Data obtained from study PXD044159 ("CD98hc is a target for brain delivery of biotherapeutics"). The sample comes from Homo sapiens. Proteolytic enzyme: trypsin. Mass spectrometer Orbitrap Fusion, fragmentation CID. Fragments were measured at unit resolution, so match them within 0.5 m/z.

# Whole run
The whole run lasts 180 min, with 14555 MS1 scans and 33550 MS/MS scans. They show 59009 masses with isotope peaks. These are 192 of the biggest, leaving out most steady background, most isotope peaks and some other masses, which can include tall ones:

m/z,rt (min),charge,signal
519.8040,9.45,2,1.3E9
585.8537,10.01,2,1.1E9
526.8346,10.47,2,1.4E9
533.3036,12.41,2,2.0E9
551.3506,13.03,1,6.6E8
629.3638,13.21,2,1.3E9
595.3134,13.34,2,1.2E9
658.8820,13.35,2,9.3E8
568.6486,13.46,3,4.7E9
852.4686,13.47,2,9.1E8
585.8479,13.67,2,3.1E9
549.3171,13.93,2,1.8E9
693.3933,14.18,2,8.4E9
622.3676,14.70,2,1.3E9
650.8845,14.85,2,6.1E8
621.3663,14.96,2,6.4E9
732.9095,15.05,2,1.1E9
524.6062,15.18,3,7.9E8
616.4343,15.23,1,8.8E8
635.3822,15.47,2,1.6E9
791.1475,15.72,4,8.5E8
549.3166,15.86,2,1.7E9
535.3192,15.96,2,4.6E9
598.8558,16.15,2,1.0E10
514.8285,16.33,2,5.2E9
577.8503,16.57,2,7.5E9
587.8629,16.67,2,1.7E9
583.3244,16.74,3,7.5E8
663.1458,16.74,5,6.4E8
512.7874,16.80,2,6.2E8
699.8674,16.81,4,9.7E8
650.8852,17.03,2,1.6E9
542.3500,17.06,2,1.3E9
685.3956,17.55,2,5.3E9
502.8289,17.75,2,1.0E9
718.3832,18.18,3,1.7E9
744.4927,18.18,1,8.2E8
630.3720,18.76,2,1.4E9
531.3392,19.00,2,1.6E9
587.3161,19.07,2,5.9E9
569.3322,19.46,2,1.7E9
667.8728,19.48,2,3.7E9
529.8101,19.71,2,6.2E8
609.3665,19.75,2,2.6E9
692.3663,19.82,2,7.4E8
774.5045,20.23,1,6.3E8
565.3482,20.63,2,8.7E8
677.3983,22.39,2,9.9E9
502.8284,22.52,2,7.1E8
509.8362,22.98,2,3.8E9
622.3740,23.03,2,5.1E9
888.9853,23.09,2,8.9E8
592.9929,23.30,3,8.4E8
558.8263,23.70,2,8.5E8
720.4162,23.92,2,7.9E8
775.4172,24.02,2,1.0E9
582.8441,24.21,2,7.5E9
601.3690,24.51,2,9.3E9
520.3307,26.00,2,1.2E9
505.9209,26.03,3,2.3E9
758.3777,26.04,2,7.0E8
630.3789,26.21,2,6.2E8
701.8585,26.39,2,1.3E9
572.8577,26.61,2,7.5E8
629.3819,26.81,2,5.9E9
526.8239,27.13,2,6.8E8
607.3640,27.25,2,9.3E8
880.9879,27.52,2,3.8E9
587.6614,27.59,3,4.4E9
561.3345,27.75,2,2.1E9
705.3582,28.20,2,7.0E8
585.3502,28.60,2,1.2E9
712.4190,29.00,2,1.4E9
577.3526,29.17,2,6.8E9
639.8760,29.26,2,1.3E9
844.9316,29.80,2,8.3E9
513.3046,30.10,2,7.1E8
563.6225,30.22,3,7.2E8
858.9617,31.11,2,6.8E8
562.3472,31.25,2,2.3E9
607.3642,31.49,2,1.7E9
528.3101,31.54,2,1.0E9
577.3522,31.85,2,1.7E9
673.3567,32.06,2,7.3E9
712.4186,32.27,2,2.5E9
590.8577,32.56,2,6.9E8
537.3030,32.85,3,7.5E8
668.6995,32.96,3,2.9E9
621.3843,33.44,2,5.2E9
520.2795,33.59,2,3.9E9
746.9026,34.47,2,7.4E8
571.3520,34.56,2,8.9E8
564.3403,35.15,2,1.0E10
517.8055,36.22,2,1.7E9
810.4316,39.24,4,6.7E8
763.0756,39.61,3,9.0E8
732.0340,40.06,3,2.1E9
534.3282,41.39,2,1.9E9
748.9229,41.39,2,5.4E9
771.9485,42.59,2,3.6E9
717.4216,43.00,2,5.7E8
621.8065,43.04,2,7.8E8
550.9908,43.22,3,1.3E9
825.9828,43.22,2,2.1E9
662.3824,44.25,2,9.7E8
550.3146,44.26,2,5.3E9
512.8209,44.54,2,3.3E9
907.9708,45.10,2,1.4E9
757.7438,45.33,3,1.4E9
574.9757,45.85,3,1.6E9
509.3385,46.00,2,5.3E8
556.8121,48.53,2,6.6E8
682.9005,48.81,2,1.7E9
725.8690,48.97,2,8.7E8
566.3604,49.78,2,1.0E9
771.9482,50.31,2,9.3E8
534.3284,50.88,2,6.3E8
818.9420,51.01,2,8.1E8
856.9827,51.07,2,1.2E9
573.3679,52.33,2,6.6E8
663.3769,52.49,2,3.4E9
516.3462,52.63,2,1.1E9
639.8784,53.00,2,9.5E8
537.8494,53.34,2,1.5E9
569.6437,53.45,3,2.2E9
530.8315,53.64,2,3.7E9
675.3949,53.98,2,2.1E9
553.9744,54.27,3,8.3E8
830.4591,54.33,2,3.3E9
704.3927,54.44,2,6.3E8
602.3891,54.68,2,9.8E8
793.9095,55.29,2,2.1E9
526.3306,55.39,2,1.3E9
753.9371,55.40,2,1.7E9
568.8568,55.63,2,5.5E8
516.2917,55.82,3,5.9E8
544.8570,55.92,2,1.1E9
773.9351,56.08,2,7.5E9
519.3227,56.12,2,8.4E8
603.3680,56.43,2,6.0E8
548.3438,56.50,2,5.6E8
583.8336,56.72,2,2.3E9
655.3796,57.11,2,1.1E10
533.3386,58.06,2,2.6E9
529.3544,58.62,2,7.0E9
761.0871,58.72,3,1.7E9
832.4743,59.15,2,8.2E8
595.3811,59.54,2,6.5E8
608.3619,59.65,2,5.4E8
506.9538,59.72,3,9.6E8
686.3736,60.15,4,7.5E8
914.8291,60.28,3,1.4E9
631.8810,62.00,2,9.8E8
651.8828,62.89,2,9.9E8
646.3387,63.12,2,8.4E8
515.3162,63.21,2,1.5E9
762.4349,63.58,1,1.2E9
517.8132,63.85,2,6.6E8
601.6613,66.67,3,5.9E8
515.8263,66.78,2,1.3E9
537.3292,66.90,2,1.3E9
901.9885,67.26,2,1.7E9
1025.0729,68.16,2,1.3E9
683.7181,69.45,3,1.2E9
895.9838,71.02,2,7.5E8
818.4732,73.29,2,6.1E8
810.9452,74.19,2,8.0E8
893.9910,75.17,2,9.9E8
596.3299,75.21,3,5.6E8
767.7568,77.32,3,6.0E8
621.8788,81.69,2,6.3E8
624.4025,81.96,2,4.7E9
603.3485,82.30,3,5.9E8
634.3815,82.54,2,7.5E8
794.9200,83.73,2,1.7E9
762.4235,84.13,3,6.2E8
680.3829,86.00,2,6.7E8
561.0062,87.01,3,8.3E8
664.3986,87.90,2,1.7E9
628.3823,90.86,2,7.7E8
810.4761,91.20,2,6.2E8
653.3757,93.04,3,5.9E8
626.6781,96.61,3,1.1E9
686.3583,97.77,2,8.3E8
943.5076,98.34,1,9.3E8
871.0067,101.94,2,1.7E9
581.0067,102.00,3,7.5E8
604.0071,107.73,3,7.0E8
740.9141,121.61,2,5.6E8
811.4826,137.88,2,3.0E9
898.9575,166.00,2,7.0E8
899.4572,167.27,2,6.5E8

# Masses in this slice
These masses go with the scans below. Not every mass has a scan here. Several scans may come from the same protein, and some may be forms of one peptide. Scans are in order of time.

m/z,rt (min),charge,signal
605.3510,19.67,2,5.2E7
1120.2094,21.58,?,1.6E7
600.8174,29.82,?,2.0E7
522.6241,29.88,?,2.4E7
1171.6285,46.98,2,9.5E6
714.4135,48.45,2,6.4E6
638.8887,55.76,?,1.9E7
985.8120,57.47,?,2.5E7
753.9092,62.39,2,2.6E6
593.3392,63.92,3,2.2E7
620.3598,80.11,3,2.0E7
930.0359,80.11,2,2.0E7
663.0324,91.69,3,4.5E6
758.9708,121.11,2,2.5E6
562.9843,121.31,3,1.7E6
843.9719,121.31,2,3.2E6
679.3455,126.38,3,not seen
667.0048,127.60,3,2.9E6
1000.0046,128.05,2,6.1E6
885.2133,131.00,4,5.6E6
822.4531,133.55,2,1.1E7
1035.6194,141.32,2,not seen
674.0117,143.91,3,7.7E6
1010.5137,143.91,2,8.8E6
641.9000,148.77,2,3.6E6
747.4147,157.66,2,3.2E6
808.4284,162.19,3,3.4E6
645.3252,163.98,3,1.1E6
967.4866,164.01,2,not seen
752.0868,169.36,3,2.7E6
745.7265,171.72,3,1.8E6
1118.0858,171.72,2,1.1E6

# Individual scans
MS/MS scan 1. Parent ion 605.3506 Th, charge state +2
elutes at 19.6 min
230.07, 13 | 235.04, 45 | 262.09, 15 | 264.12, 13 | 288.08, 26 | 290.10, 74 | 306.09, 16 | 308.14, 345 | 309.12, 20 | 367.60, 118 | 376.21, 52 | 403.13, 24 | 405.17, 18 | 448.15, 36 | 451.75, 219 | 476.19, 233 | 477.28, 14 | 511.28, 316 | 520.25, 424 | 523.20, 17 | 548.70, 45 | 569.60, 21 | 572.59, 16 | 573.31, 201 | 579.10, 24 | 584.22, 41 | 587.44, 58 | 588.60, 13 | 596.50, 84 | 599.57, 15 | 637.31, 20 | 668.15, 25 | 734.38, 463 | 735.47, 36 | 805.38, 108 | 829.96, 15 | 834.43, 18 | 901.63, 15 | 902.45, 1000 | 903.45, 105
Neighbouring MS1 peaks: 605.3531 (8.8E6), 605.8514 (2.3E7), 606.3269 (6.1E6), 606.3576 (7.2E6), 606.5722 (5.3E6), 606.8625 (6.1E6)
Candidates, best first:
1) IGHPAPNFK[TMT6plex] 0.99
From: Peroxiredoxin-1 (PRDX1, Q06830)
Interpreted peaks: b3-H2O at 290.10; b3 at 308.14; y4++ at 367.60; y1 at 376.21; y5++ at 403.13; b4 at 405.17; a5 at 448.15; y6++ at 451.75; b5 at 476.19; b5 13C at 477.28; y7++ at 520.25; y8++ at 548.70; b6 at 573.31; precursor-H2O++ at 596.50; y3 at 637.31; y4 at 734.38; y4 13C at 735.47; y5 at 805.38; y6 at 902.45; y6 13C at 903.45

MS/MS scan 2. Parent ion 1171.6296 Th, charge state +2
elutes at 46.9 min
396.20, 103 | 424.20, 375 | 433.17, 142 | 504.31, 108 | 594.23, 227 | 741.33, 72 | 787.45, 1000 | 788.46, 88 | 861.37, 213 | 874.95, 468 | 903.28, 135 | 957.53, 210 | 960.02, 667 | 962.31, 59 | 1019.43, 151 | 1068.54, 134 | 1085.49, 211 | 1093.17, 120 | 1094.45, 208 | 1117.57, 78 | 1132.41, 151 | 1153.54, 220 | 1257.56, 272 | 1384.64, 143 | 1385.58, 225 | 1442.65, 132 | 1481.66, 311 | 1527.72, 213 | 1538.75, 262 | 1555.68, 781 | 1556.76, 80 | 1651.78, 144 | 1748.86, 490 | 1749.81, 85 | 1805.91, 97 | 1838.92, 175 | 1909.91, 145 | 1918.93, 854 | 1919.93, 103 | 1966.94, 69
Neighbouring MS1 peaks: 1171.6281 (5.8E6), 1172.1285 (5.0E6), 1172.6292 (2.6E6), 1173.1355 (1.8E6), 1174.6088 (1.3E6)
Candidates, best first:
1) [TMT6plex]-GHP[Oxidation]GPP[Oxidation]GPP[Oxidation]GEQGLP[Oxidation]GLAGK[TMT6plex] 0.70
2) something else 0.30
From: Collagen alpha-1(V) chain (COL5A1, P20908), if the peptide is right
Interpreted peaks: a2 at 396.20; b2 at 424.20; y2 at 433.17; y3 at 504.31; b4 at 594.23; y13++ at 741.33; y6 at 787.45; y6 13C at 788.46; b7 at 861.37; y16++ at 874.95; y17++ at 903.28; y8 at 957.53; y18++ at 960.02; y19-H2O++ at 1019.43; y9-NH3 at 1068.54; y9 at 1085.49; b11 at 1257.56; y12 at 1384.64; b12 at 1385.58; b13 at 1442.65; y13 at 1481.66; a14 at 1527.72; y14 at 1538.75; b14 at 1555.68; b14 13C at 1556.76; y15 at 1651.78; y16 at 1748.86; y16 13C at 1749.81; y17 at 1805.91; b17 at 1838.92; b18 at 1909.91; y18 at 1918.93; y18 13C at 1919.93; b19 at 1966.94

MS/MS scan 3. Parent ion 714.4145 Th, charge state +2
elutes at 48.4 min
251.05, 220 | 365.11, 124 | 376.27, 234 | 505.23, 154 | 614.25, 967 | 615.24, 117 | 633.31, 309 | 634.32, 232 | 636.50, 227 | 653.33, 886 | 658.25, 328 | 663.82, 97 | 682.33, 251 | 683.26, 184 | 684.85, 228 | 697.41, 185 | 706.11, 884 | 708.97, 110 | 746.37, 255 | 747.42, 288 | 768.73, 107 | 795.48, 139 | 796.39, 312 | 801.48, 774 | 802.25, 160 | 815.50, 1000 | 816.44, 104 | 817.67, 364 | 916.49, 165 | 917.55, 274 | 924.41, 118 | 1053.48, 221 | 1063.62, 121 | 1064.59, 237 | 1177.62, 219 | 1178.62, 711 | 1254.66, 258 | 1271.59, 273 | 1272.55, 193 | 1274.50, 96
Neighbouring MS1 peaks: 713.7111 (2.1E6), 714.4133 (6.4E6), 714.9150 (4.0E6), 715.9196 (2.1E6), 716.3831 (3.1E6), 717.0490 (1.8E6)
Candidates, best first:
1) IHNFGLIQEK[TMT6plex] 0.99
From: Very long-chain specific acyl-CoA dehydrogenase, mitochondrial (ACADVL, P49748)
Interpreted peaks: b2 at 251.05; b3 at 365.11; y1 at 376.27; y2 at 505.23; y3 at 633.31; y9++ at 658.25; b6 at 682.33; y4 at 746.37; b7 at 795.48; y6 at 916.49; y7 at 1063.62; y8 at 1177.62

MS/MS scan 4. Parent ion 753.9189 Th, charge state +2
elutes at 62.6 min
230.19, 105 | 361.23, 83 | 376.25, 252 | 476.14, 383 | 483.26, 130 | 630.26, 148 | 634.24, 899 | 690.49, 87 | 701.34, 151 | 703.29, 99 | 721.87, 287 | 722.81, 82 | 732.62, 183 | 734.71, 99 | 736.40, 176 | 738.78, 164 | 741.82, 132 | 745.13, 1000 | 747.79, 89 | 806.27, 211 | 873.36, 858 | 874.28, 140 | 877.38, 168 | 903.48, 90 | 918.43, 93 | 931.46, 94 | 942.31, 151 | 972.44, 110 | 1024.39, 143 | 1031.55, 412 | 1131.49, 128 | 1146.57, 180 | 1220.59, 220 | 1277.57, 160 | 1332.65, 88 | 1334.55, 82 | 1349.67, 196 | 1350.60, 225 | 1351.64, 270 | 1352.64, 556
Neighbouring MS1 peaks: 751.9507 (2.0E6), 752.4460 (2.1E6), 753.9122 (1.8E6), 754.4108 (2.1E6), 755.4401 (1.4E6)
Candidates, best first:
1) [TMT6plex]-MDLNNNSLK[TMT6plex] 0.99
From: Zinc finger protein ZFPM2 (ZFPM2, Q8WW38)
Interpreted peaks: b1 at 361.23; y1 at 376.25; b2 at 476.14; y4 at 690.49; b4 at 703.29; precursor-H2O++ at 745.13; y6 at 918.43; b6 at 931.46; y7 at 1031.55; b8 at 1131.49; y8 at 1146.57

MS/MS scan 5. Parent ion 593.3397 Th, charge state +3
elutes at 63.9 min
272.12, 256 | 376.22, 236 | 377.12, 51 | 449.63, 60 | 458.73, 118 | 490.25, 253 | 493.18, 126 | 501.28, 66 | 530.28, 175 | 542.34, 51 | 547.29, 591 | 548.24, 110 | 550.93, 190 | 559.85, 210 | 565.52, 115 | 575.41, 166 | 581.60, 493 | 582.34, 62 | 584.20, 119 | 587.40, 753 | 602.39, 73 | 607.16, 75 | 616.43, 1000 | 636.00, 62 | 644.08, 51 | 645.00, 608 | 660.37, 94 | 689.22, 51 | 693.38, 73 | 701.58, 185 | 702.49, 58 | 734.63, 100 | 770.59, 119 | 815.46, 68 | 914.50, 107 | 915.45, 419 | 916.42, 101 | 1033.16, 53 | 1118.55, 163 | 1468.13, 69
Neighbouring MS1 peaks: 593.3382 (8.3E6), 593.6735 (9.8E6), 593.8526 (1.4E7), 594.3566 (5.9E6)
Candidates, best first:
1) [TMT6plex]-ATVTVNTSDLGNK[TMT6plex] 0.99
From: Inositol 1,4,5-trisphosphate-gated calcium channel ITPR1 (ITPR1, Q14643)
Interpreted peaks: y1 at 376.22; y1 13C at 377.12; b7-H2O++ at 449.63; b7++ at 458.73; y2 at 490.25; b8-H2O++ at 493.18; b3 at 501.28; y3-NH3 or y8-H2O++ at 530.28; y3 at 547.29; y3 13C at 548.24; b9-H2O++ at 550.93; b9++ at 559.85; precursor-H2O+++ at 587.40; b4 at 602.39; b10-H2O++ at 607.16; b10++ at 616.43; b11-H2O++ at 636.00; b11++ at 645.00; y4 at 660.37; y11++ at 689.22; b12++ or b5 at 701.58; b6 at 815.46; b9 at 1118.55

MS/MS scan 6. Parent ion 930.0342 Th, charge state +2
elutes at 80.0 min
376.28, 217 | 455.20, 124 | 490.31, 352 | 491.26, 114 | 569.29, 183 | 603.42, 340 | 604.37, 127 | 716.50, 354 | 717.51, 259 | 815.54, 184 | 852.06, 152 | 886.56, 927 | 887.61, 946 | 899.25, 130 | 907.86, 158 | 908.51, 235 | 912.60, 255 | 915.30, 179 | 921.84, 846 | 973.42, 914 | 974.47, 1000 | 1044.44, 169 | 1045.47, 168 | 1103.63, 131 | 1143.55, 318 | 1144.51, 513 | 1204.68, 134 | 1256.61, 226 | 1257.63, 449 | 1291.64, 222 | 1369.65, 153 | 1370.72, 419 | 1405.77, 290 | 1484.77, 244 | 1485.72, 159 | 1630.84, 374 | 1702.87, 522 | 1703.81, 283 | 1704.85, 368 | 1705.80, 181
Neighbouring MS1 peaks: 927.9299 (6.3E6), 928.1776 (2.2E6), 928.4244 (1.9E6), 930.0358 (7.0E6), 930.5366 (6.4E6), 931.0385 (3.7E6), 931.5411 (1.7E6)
Candidates, best first:
1) [TMT6plex]-PGANSTTDAVLLNK[TMT6plex] 0.99
From: Inositol 1,4,5-trisphosphate-gated calcium channel ITPR1 (ITPR1, Q14643)
Interpreted peaks: y1 at 376.28; b3 at 455.20; y2 at 490.31; y2 13C at 491.26; b4 at 569.29; y3 at 603.42; y3 13C at 604.37; y4 at 716.50; y5 at 815.54; y6 at 886.56; precursor-NH3++ at 921.84; b8 at 973.42; b9 at 1044.44; b10 at 1143.55; b11 at 1256.61; b12 at 1369.65

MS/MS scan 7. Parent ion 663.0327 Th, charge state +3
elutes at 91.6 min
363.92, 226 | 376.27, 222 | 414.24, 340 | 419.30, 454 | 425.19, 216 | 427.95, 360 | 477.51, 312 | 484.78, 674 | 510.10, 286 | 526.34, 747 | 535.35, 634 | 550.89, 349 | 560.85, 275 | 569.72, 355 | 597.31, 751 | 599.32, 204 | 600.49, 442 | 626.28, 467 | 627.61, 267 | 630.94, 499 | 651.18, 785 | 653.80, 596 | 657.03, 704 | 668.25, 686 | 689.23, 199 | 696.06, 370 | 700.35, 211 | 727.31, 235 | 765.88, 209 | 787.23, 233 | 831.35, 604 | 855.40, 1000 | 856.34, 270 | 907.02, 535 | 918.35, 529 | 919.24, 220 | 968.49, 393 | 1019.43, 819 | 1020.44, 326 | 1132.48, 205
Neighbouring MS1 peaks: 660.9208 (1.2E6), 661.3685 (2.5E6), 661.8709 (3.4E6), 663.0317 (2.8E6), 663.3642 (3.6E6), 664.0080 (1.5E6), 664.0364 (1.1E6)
Candidates, best first:
1) [TMT6plex]-ALPDTQITSYAATLHR 0.99
From: Hyccin 2 (HYCC2, Q8IXS8)
Interpreted peaks: b2 at 414.24; y3 at 425.19; y9++ at 510.10; y4 or b8-H2O++ at 526.34; b8++ at 535.35; b9-H2O++ at 569.72; y5 at 597.31; b4 at 626.28; y11++ at 630.94; precursor-H2O+++ at 657.03; y6 at 668.25; b11++ at 696.06; b5 at 727.31; y14++ at 787.23; y7 at 831.35; b6 at 855.40; b6 13C at 856.34; b15++ at 907.02; y8 at 918.35; y8 13C at 919.24; b7 at 968.49; y9 at 1019.43; y9 13C at 1020.44; y10 at 1132.48

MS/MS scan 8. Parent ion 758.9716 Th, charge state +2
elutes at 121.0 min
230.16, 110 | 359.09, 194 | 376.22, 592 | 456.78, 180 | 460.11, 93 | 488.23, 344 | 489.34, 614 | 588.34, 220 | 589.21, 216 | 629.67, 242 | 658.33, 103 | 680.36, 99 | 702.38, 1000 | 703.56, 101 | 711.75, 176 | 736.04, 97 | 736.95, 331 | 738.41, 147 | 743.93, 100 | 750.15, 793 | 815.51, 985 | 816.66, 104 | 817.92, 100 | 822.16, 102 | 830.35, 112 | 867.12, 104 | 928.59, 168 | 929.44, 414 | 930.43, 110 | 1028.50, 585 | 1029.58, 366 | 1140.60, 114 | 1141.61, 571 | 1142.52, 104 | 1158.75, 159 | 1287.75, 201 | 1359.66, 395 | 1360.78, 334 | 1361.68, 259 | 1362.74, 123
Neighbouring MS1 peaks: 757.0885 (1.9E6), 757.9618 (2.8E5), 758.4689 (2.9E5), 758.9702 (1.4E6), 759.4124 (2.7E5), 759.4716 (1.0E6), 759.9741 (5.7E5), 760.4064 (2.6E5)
Candidates, best first:
1) [TMT6plex]-EETLLNVIK[TMT6plex] 0.99
From: Inositol 1,4,5-trisphosphate-gated calcium channel ITPR1 (ITPR1, Q14643) (or a close relative)
Interpreted peaks: b1 at 359.09; y1 at 376.22; a2 at 460.11; b2 at 488.23; y2 at 489.34; y3 at 588.34; b3 at 589.21; y4 at 702.38; y4 13C at 703.56; precursor-H2O++ at 750.15; y5 at 815.51; y5 13C at 816.66; y6 at 928.59; b6 at 929.44; b6 13C at 930.43; b7 at 1028.50; y8-H2O at 1140.60; b8 at 1141.61; b8 13C at 1142.52; y8 at 1158.75

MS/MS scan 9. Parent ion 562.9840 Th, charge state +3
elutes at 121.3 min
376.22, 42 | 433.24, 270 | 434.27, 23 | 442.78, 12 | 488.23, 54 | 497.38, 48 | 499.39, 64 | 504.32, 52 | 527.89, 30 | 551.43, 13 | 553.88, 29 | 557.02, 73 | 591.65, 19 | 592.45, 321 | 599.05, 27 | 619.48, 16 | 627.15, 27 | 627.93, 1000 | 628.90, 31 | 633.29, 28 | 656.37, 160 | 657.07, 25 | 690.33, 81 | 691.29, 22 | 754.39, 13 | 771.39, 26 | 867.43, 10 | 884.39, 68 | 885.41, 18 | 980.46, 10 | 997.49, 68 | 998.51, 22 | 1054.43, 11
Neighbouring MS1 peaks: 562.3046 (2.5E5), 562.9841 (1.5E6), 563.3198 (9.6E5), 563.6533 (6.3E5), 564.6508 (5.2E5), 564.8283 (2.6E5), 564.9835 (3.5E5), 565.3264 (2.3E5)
Candidates, best first:
1) NPFGNAGLLLGEAGK[TMT6plex] 0.99
From: Very long-chain specific acyl-CoA dehydrogenase, mitochondrial (ACADVL, P49748)
Interpreted peaks: y1 at 376.22; y2 at 433.24; y2 13C at 434.27; b10++ at 499.39; y3 at 504.32; b11++ at 527.89; precursor-H2O+++ at 557.02; b12++ at 592.45; b13++ at 627.93; y4 at 633.29; y5 at 690.33; y5 13C at 691.29; b8 at 771.39; b9 at 884.39; b9 13C at 885.41; b10 at 997.49; b10 13C at 998.51; b11 at 1054.43

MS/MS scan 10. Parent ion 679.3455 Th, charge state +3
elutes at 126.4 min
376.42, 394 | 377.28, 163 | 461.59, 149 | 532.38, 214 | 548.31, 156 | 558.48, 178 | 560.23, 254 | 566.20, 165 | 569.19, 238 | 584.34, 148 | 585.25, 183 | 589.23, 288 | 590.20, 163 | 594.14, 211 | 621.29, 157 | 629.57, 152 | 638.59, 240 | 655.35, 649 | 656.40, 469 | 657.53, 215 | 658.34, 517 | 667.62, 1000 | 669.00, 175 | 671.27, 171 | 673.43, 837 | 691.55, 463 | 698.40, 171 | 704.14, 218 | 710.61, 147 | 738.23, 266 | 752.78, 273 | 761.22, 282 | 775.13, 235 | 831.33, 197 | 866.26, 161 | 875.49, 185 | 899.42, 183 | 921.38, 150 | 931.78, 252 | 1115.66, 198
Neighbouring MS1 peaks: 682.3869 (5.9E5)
Candidates, best first:
1) [TMT6plex]-LLQAPFTDC[Carbamidomethyl]GDGPM[Oxidation]LR 0.99
From: Inositol 1,4,5-trisphosphate-gated calcium channel ITPR1 (ITPR1, Q14643)
Interpreted peaks: y8++ at 461.59; y4 at 532.38; b8++ at 558.48; y10++ at 569.19; b3 at 584.34; y5 at 589.23; b9++ at 638.59; b4 at 655.35; precursor-H2O+++ at 673.43; y12++ at 691.55; y6 at 704.14; b12++ at 752.78; y7 at 761.22; b6 at 899.42; y8 at 921.38; b15++ at 931.78; b8 at 1115.66

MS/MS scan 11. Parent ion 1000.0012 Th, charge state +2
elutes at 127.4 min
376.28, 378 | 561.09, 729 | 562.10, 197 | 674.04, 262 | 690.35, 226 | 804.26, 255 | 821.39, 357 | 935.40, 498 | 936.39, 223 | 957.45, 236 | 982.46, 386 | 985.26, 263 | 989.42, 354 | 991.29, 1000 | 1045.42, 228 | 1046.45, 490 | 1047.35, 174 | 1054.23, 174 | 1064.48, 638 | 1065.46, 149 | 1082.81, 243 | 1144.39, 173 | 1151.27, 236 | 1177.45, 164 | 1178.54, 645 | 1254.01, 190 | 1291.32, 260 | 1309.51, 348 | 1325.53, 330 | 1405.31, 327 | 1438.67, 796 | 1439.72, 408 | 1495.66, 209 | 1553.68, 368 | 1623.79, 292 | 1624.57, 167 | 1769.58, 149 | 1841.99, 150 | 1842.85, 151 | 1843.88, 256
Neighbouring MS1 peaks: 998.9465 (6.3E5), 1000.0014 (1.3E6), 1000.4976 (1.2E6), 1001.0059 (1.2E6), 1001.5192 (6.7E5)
Candidates, best first:
1) [TMT6plex]-SEDLFNEMNWQK[TMT6plex] 0.99
From: Inositol 1,4,5-trisphosphate-gated calcium channel ITPR1 (ITPR1, Q14643)
Interpreted peaks: y1 at 376.28; b3 at 561.09; b3 13C at 562.10; y3 at 690.35; y4 at 804.26; b5 at 821.39; y5 or b6 at 935.40; precursor-H2O++ at 991.29; b7-H2O at 1046.45; b7-H2O 13C at 1047.35; y6 at 1064.48; y6 13C at 1065.46; b8-H2O at 1177.45; y7 at 1178.54; b9 at 1309.51; y8 at 1325.53; y9 at 1438.67; y9 13C at 1439.72; b10 at 1495.66; y10 at 1553.68; b11 at 1623.79

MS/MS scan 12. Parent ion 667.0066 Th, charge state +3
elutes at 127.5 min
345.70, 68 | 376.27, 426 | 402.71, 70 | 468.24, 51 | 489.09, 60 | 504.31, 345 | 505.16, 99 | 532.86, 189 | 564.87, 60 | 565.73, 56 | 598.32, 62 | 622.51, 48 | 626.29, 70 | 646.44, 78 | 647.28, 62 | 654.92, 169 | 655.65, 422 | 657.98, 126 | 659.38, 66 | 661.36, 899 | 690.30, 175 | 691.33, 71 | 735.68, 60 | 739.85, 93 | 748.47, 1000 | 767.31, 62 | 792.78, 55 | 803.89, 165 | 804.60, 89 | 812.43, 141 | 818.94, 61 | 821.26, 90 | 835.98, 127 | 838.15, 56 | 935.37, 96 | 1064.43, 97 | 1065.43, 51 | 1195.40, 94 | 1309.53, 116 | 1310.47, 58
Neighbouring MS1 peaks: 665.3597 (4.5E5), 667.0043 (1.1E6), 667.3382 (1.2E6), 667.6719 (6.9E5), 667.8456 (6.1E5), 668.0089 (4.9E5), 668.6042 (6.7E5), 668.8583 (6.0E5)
The same neutral mass as scan 11, at another charge and at about the same time. Shared peaks include that scan's b5, b9, y1 and y3.
Candidates, best first:
1) [TMT6plex]-SEDLFNEMNWQK[TMT6plex] 0.99
From: Inositol 1,4,5-trisphosphate-gated calcium channel ITPR1 (ITPR1, Q14643)
Interpreted peaks: y3++ at 345.70; y1 at 376.27; y4++ at 402.71; y2 at 504.31; y2 13C at 505.16; y6++ or b7++ at 532.86; b8++ at 598.32; b9++ at 655.65; y3 at 690.30; y3 13C at 691.33; b10++ at 748.47; b11++ at 812.43; b5 at 821.26; y5 or b6 at 935.37; y6 or b7 at 1064.43; b8 at 1195.40; b9 at 1309.53; b9 13C at 1310.47

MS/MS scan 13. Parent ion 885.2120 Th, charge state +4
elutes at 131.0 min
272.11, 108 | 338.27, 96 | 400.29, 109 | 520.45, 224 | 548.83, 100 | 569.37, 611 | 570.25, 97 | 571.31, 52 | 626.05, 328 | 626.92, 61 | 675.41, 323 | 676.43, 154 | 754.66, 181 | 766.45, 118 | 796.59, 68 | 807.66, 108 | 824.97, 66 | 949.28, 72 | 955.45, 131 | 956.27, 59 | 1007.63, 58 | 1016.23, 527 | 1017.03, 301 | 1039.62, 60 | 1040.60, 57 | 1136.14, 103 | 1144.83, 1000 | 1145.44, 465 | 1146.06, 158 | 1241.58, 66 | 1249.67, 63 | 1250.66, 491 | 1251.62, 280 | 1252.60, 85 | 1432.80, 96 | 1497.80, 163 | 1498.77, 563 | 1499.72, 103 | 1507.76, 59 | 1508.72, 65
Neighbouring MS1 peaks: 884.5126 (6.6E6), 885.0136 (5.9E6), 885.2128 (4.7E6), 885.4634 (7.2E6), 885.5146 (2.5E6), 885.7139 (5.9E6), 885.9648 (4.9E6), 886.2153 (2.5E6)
Candidates, best first:
1) [TMT6plex]-GIP[Oxidation]GPVGEQGLP[Oxidation]GSP[Oxidation]GPDGPP[Oxidation]GPMGPP[Oxidation]GLP[Oxidation]GLK[TMT6plex] 0.30
2) something else 0.70
From: Collagen alpha-1(V) chain (COL5A1, P20908), if the peptide is right
Interpreted peaks: b2 at 400.29; y8++ at 520.45; y9++ at 548.83; b10++ at 569.37; b11++ at 626.05; b14++ or y5-H2O at 754.66; b6 at 766.45; y14++ at 796.59; y15++ at 824.97; y19++ at 1016.23; y8 at 1039.62; y22++ at 1144.83; b11 at 1250.66; b11 13C at 1251.62; b14 at 1507.76; b14 13C at 1508.72

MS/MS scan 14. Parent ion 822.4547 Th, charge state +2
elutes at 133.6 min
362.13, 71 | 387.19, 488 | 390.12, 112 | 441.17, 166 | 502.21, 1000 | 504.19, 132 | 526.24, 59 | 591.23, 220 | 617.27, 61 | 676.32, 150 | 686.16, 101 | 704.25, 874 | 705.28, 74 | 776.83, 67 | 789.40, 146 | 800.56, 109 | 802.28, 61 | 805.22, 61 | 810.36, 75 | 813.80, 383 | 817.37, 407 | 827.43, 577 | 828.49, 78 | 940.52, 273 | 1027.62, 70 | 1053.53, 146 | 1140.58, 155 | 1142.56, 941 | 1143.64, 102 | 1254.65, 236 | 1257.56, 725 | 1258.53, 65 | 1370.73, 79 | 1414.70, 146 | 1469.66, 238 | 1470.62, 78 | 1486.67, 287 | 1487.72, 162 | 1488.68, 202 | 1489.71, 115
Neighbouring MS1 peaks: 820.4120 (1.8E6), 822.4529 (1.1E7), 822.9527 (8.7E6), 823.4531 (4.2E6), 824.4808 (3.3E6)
Candidates, best first:
1) [TMT6plex]-C[Carbamidomethyl]NSLLPLDDIVR 0.99
From: Inositol 1,4,5-trisphosphate-gated calcium channel ITPR1 (ITPR1, Q14643) (or a close relative)
Interpreted peaks: a1 at 362.13; y3 at 387.19; b1 at 390.12; y4 at 502.21; b2 at 504.19; b3 at 591.23; y5 at 617.27; a4 at 676.32; b4-H2O at 686.16; b4 at 704.25; b4 13C at 705.28; a5 at 789.40; y7-NH3 at 810.36; precursor-H2O++ at 813.80; b5 at 817.37; y7 at 827.43; y7 13C at 828.49; y8 at 940.52; b7 at 1027.62; y9 at 1053.53; y10 at 1140.58; b8 at 1142.56; b8 13C at 1143.64; y11 at 1254.65; b9 at 1257.56; b9 13C at 1258.53; b10 at 1370.73; b11 at 1469.66; b11 13C at 1470.62

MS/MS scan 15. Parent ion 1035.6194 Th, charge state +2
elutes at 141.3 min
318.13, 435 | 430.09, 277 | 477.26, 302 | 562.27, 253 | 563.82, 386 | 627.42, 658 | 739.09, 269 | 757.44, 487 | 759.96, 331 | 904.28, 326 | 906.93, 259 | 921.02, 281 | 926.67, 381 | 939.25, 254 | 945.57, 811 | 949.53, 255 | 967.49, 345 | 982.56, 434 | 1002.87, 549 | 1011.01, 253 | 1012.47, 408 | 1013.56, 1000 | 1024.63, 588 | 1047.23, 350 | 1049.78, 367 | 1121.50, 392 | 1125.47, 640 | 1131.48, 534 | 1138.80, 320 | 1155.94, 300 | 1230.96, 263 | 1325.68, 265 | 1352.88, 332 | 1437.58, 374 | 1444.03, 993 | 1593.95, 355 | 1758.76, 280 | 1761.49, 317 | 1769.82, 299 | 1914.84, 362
Candidates, best first:
1) [TMT6plex]-AVLNPTNADILIETK[TMT6plex] 0.90
From: Inositol 1,4,5-trisphosphate-gated calcium channel ITPR1 (ITPR1, Q14643)
Interpreted peaks: y2 at 477.26; b4 at 627.42; b7 at 939.25; y6 at 945.57; b9 at 1125.47; y8 at 1131.48; y11 at 1444.03; b13 at 1593.95; y14 at 1769.82

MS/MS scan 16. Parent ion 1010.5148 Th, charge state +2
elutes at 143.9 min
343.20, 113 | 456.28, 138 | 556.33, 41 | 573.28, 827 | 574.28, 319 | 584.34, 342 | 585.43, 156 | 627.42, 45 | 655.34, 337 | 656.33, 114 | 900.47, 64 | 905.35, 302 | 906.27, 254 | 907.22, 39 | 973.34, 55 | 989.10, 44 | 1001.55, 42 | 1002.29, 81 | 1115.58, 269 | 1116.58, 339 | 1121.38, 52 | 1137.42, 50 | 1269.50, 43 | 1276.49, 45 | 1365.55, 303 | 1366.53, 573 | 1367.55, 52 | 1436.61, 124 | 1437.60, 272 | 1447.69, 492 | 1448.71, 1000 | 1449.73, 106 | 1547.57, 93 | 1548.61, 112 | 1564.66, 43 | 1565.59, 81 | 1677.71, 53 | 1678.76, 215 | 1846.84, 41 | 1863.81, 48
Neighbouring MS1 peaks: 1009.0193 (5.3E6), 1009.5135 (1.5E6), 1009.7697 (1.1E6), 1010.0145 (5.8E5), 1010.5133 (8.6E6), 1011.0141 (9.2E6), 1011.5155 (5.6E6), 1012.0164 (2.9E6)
Against scan 10, this peptide measures about 16.00 Da lighter. The peaks in common include that scan's b3, b4 and b8. Moved by the same mass: scan 10's y5 to 573.28, y8 to 905.35.
Candidates, best first:
1) [TMT6plex]-LLQAPFTDC[Carbamidomethyl]GDGPMLR 0.90
From: Inositol 1,4,5-trisphosphate-gated calcium channel ITPR1 (ITPR1, Q14643)
Interpreted peaks: b1 at 343.20; b2 at 456.28; y5 at 573.28; y5 13C at 574.28; b3 at 584.34; b3 13C at 585.43; a4 at 627.42; b4 at 655.34; b4 13C at 656.33; y8 at 905.35; precursor-H2O++ at 1001.55; b8 at 1115.58; y10 at 1121.38; y12 at 1365.55; y13 at 1436.61; b11 at 1447.69; y14-NH3 at 1547.57; y14-NH3 13C at 1548.61; y14 at 1564.66; y15 at 1677.71

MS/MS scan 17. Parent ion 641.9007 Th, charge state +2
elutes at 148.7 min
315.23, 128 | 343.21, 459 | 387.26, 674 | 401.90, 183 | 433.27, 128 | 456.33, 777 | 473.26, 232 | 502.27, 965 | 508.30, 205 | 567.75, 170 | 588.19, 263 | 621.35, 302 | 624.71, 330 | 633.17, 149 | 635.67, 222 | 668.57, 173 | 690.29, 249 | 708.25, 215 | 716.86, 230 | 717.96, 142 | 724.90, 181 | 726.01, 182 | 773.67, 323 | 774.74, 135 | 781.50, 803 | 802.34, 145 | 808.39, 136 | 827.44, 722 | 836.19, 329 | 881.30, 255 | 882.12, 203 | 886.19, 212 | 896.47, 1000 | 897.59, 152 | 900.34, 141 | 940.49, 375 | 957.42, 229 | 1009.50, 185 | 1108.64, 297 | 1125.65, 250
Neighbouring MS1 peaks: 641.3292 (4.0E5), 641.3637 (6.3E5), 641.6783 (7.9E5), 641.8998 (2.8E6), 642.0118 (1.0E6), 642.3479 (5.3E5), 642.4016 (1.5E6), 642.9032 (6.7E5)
Against scan 14, this peptide measures about 361.11 Da lighter. Shared peaks include that scan's y3, y4, y7 and y8. Moved by the same mass: scan 14's b4 to 343.21 (b1 here), b5 to 456.33 (b2 here), b8 to 781.50 (b5 here), b9 to 896.47 (b6 here), b10 to 1009.50 (b7 here).
Candidates, best first:
1) [TMT6plex]-LLPLDDIVR 0.99
From: Inositol 1,4,5-trisphosphate-gated calcium channel ITPR1 (ITPR1, Q14643) (or a close relative)
Interpreted peaks: a1 at 315.23; b1 at 343.21; y3 at 387.26; b2 at 456.33; y4 at 502.27; precursor-H2O++ at 633.17; b5 at 781.50; y7 at 827.44; b6 at 896.47; b6 13C at 897.59; y8 at 940.49; b7 at 1009.50; b8 at 1108.64

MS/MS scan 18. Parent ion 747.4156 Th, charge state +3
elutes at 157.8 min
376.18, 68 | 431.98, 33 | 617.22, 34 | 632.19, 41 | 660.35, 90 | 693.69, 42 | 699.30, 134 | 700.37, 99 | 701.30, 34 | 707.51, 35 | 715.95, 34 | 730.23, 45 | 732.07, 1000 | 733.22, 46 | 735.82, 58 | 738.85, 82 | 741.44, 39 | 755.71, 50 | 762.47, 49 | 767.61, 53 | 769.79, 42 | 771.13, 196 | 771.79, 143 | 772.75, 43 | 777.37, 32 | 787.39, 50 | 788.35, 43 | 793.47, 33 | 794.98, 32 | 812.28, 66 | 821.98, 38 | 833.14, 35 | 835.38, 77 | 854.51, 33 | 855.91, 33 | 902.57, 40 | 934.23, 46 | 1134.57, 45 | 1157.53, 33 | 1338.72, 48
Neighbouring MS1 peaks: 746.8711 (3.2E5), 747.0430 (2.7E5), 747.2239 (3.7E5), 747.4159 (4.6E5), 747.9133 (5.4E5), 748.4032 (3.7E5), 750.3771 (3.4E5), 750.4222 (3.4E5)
Candidates, best first: not identified

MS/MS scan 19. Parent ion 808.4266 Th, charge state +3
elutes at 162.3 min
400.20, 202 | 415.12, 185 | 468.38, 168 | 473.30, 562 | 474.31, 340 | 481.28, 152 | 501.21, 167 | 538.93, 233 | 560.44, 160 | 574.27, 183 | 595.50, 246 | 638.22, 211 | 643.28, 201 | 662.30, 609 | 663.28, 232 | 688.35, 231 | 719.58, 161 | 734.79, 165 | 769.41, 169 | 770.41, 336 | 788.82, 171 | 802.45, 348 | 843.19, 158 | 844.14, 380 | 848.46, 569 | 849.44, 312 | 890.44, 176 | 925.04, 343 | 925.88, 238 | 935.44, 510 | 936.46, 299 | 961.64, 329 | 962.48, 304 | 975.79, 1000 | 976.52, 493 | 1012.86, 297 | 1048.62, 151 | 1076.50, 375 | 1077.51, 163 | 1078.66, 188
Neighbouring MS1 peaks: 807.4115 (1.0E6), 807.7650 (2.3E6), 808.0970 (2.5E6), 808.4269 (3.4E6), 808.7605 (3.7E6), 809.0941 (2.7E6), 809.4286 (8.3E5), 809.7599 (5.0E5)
Candidates, best first:
1) [TMT6plex]-GVEFPMADLDALSPIHTPQR 0.99
From: TOM1-like protein 2 (TOM1L2, Q6ZVM7)
Interpreted peaks: y3 at 400.20; y8++ at 468.38; y4 at 501.21; b8++ at 538.93; y10++ at 560.44; y5 at 638.22; b4 at 662.30; b4 13C at 663.28; b11++ at 688.35; b13++ at 788.82; precursor-H2O+++ at 802.45; y7 at 848.46; y7 13C at 849.44; b6 at 890.44; y8 at 935.44; y8 13C at 936.46; b17++ at 1012.86; y9 at 1048.62; b8 at 1076.50; b8 13C at 1077.51

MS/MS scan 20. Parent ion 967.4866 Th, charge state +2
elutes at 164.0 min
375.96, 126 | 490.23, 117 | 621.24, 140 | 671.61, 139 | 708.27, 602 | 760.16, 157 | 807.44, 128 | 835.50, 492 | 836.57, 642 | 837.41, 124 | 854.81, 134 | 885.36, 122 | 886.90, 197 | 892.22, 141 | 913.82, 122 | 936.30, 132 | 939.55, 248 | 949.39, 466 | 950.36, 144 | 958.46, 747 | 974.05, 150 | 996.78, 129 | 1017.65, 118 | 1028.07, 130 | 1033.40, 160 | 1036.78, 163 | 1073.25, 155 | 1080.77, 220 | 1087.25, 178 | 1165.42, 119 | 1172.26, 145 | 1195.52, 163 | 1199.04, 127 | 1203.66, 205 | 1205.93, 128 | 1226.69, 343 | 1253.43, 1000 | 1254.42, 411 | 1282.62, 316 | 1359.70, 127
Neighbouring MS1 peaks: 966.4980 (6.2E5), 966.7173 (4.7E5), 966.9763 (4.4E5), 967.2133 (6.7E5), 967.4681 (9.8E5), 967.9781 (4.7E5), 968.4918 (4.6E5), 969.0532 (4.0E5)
Candidates, best first:
1) FLDYLSDLC[Carbamidomethyl]VSMNK[TMT6plex] 0.99
From: Inositol 1,4,5-trisphosphate-gated calcium channel ITPR1 (ITPR1, Q14643)
Interpreted peaks: b3 or y1 at 375.96; y2 at 490.23; y3 at 621.24; y4 at 708.27; y5 at 807.44; b8-H2O or y6-H2O at 949.39; precursor-H2O++ at 958.46; y7 at 1080.77; y8 at 1195.52; b10 at 1226.69; y9 at 1282.62

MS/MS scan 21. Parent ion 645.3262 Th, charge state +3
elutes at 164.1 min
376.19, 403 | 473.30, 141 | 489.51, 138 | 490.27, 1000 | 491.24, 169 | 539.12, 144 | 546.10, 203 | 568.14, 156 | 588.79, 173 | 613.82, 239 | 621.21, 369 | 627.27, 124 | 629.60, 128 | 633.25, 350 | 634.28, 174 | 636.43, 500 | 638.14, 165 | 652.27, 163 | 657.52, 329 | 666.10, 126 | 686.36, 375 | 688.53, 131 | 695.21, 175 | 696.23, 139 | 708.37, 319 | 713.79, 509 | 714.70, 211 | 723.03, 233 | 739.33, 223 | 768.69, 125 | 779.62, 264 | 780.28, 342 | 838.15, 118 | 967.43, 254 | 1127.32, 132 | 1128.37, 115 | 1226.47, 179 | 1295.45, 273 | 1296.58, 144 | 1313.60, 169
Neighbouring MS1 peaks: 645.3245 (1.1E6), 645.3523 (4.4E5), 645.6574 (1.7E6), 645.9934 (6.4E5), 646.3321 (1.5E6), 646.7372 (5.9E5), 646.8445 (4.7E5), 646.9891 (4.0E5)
The same neutral mass as scan 20, at another charge and at about the same time. Shared peaks include that scan's b10, y2, y3 and y4.
Candidates, best first:
1) FLDYLSDLC[Carbamidomethyl]VSMNK[TMT6plex] 0.99
From: Inositol 1,4,5-trisphosphate-gated calcium channel ITPR1 (ITPR1, Q14643)
Interpreted peaks: y1 or b3 at 376.19; y2-NH3 at 473.30; y2 at 490.27; y2 13C at 491.24; b4 at 539.12; b10++ at 613.82; y3 at 621.21; b5 at 652.27; b11++ at 657.52; y4 at 708.37; b12-H2O++ at 713.79; b12++ at 723.03; b6 at 739.33; b13++ or y11++ at 779.62; y6 or b8 at 967.43; b9 at 1127.32; b9 13C at 1128.37; b10 at 1226.47; b11 at 1313.60

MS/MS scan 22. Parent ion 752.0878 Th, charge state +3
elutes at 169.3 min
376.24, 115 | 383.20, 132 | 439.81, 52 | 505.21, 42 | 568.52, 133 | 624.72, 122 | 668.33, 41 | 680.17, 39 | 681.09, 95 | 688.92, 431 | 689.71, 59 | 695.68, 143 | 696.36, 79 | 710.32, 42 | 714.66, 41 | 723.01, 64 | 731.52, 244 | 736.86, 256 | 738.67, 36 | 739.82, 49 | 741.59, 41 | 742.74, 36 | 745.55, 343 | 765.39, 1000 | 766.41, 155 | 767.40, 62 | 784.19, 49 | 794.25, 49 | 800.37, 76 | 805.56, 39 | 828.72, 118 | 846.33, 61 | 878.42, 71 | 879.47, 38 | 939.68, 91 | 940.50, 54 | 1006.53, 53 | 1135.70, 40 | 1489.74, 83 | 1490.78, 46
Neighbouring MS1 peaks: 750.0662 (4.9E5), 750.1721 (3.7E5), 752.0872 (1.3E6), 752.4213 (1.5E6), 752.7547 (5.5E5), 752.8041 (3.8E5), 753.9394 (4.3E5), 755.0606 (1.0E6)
Candidates, best first:
1) NMGAHAVVLELLQIPYEK[TMT6plex] 0.90
From: Inositol 1,4,5-trisphosphate-gated calcium channel ITPR1 (ITPR1, Q14643)
Interpreted peaks: y1 at 376.24; y4++ at 383.20; y5++ at 439.81; y2 at 505.21; b11++ at 568.52; b12++ at 624.72; y3 at 668.33; y9++ or b7 at 681.09; b13++ at 688.92; b14-NH3++ or b14-H2O++ at 736.86; b14++ at 745.55; y4 at 765.39; y4 13C at 766.41; y12-NH3++ at 828.72; y5 at 878.42; y5 13C at 879.47; b17++ at 939.68; y6 at 1006.53; b11 at 1135.70; b14 at 1489.74; b14 13C at 1490.78

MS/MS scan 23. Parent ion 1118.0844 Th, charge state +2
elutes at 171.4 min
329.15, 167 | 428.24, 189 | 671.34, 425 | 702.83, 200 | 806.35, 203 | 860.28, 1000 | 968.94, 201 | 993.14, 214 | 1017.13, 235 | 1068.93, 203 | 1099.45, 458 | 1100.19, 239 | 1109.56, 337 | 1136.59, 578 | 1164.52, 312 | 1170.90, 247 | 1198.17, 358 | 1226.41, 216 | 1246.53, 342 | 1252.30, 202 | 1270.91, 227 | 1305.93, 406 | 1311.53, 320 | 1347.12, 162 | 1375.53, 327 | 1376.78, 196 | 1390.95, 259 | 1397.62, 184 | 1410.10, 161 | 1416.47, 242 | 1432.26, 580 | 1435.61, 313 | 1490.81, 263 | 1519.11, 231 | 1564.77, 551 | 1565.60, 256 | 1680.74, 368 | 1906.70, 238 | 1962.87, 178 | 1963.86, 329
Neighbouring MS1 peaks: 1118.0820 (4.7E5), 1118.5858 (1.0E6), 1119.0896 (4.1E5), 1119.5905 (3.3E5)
Candidates, best first:
1) [TMT6plex]-VVAGDEWLFEGPGTYIPR 0.99
From: Major vault protein (MVP, Q14764)
Interpreted peaks: b1 at 329.15; b2 at 428.24; b5 at 671.34; y8 at 860.28; b8 at 1099.45; y10 at 1136.59; b9 at 1246.53; b10 at 1375.53; y12 at 1435.61; y13 at 1564.77; y13 13C at 1565.60; y17 at 1906.70; b16 at 1963.86

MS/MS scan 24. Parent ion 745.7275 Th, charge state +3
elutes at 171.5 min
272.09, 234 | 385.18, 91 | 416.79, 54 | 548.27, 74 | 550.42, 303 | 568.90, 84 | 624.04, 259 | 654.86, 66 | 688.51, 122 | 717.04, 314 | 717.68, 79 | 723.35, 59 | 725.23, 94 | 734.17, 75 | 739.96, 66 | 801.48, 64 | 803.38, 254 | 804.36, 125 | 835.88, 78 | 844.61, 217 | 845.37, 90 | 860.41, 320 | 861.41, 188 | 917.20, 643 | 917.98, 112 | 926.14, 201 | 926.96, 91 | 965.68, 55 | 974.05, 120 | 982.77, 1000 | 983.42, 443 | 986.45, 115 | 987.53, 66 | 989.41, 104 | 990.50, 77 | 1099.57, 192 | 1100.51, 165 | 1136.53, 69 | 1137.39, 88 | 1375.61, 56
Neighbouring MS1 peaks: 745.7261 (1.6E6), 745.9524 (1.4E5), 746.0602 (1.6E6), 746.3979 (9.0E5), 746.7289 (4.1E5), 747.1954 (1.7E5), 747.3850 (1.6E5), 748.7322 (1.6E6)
The same neutral mass as scan 23, in a different charge state and at about the same time. Shared peaks include that scan's b8, b10, y8 and y10.
Candidates, best first:
1) [TMT6plex]-VVAGDEWLFEGPGTYIPR 0.90
From: Major vault protein (MVP, Q14764)
Interpreted peaks: y2 at 272.09; y3 at 385.18; y4 at 548.27; b8++ at 550.42; y10++ at 568.90; b9++ at 624.04; b10++ at 688.51; b11++ at 717.04; precursor-H2O+++ at 739.96; y7 at 803.38; y7 13C at 804.36; b14++ at 844.61; y8 at 860.41; y8 13C at 861.41; b15-H2O++ at 917.20; b15++ at 926.14; b16++ at 982.77; b7 at 986.45; b7 13C at 987.53; y9 at 989.41; y9 13C at 990.50; b8 at 1099.57; b8 13C at 1100.51; y10 at 1136.53; b10 at 1375.61

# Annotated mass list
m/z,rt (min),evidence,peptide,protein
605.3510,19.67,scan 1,IGHPAPNFK[TMT6plex],PRDX1
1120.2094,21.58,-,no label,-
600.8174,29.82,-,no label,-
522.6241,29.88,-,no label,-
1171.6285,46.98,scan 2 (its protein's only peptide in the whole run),[TMT6plex]-GHP[Oxidation]GPP[Oxidation]GPP[Oxidation]GEQGLP[Oxidation]GLAGK[TMT6plex] (uncertain),"COL5A1, if the peptide is right (rests on one peptide)"
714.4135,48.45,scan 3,IHNFGLIQEK[TMT6plex],ACADVL
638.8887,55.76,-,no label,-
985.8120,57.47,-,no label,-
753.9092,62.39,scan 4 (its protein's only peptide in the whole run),[TMT6plex]-MDLNNNSLK[TMT6plex],ZFPM2 (rests on one peptide)
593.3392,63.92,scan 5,[TMT6plex]-ATVTVNTSDLGNK[TMT6plex],ITPR1
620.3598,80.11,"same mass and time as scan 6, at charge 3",[TMT6plex]-PGANSTTDAVLLNK[TMT6plex],ITPR1
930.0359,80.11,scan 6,[TMT6plex]-PGANSTTDAVLLNK[TMT6plex],ITPR1
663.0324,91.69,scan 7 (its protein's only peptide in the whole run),[TMT6plex]-ALPDTQITSYAATLHR,HYCC2 (rests on one peptide)
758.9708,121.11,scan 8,[TMT6plex]-EETLLNVIK[TMT6plex],ITPR1 (or a close relative)
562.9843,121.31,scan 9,NPFGNAGLLLGEAGK[TMT6plex],ACADVL
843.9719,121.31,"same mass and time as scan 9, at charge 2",NPFGNAGLLLGEAGK[TMT6plex],ACADVL
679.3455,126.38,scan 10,[TMT6plex]-LLQAPFTDC[Carbamidomethyl]GDGPM[Oxidation]LR,ITPR1
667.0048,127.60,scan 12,[TMT6plex]-SEDLFNEMNWQK[TMT6plex],ITPR1
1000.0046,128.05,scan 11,[TMT6plex]-SEDLFNEMNWQK[TMT6plex],ITPR1
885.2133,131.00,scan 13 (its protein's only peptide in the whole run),[TMT6plex]-GIP[Oxidation]GPVGEQGLP[Oxidation]GSP[Oxidation]GPDGPP[Oxidation]GPMGPP[Oxidation]GLP[Oxidation]GLK[TMT6plex] (only a guess),"COL5A1, if the peptide is right (rests on one peptide)"
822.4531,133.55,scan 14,[TMT6plex]-C[Carbamidomethyl]NSLLPLDDIVR,ITPR1 (or a close relative)
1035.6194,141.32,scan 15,[TMT6plex]-AVLNPTNADILIETK[TMT6plex],ITPR1
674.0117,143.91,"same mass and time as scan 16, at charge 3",[TMT6plex]-LLQAPFTDC[Carbamidomethyl]GDGPMLR,ITPR1
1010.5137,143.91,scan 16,[TMT6plex]-LLQAPFTDC[Carbamidomethyl]GDGPMLR,ITPR1
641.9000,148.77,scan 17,[TMT6plex]-LLPLDDIVR,ITPR1 (or a close relative)
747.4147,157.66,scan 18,no label,-
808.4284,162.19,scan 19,[TMT6plex]-GVEFPMADLDALSPIHTPQR,TOM1L2
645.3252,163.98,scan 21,FLDYLSDLC[Carbamidomethyl]VSMNK[TMT6plex],ITPR1
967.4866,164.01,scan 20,FLDYLSDLC[Carbamidomethyl]VSMNK[TMT6plex],ITPR1
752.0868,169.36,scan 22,NMGAHAVVLELLQIPYEK[TMT6plex],ITPR1
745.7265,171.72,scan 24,[TMT6plex]-VVAGDEWLFEGPGTYIPR,MVP
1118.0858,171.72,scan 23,[TMT6plex]-VVAGDEWLFEGPGTYIPR,MVP

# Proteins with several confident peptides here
- Scans 3 and 9: 2 peptides of Very long-chain specific acyl-CoA dehydrogenase, mitochondrial (ACADVL, P49748). These scans cover residues 373-382 and 493-507 of its 655 residues.
- Scans 5, 6, 8, 10, 11, 12, 14, 15, 16, 17, 20, 21 and 22: 10 peptides of Inositol 1,4,5-trisphosphate-gated calcium channel ITPR1 (ITPR1, Q14643). These scans cover residues 78-91, 522-537, 630-643, 655-669, 1217-1234, 1406-1417, 1881-1893, 2255-2266 and 2432-2440 of its 2758 residues. 3 of the peptides could also come from a close relative.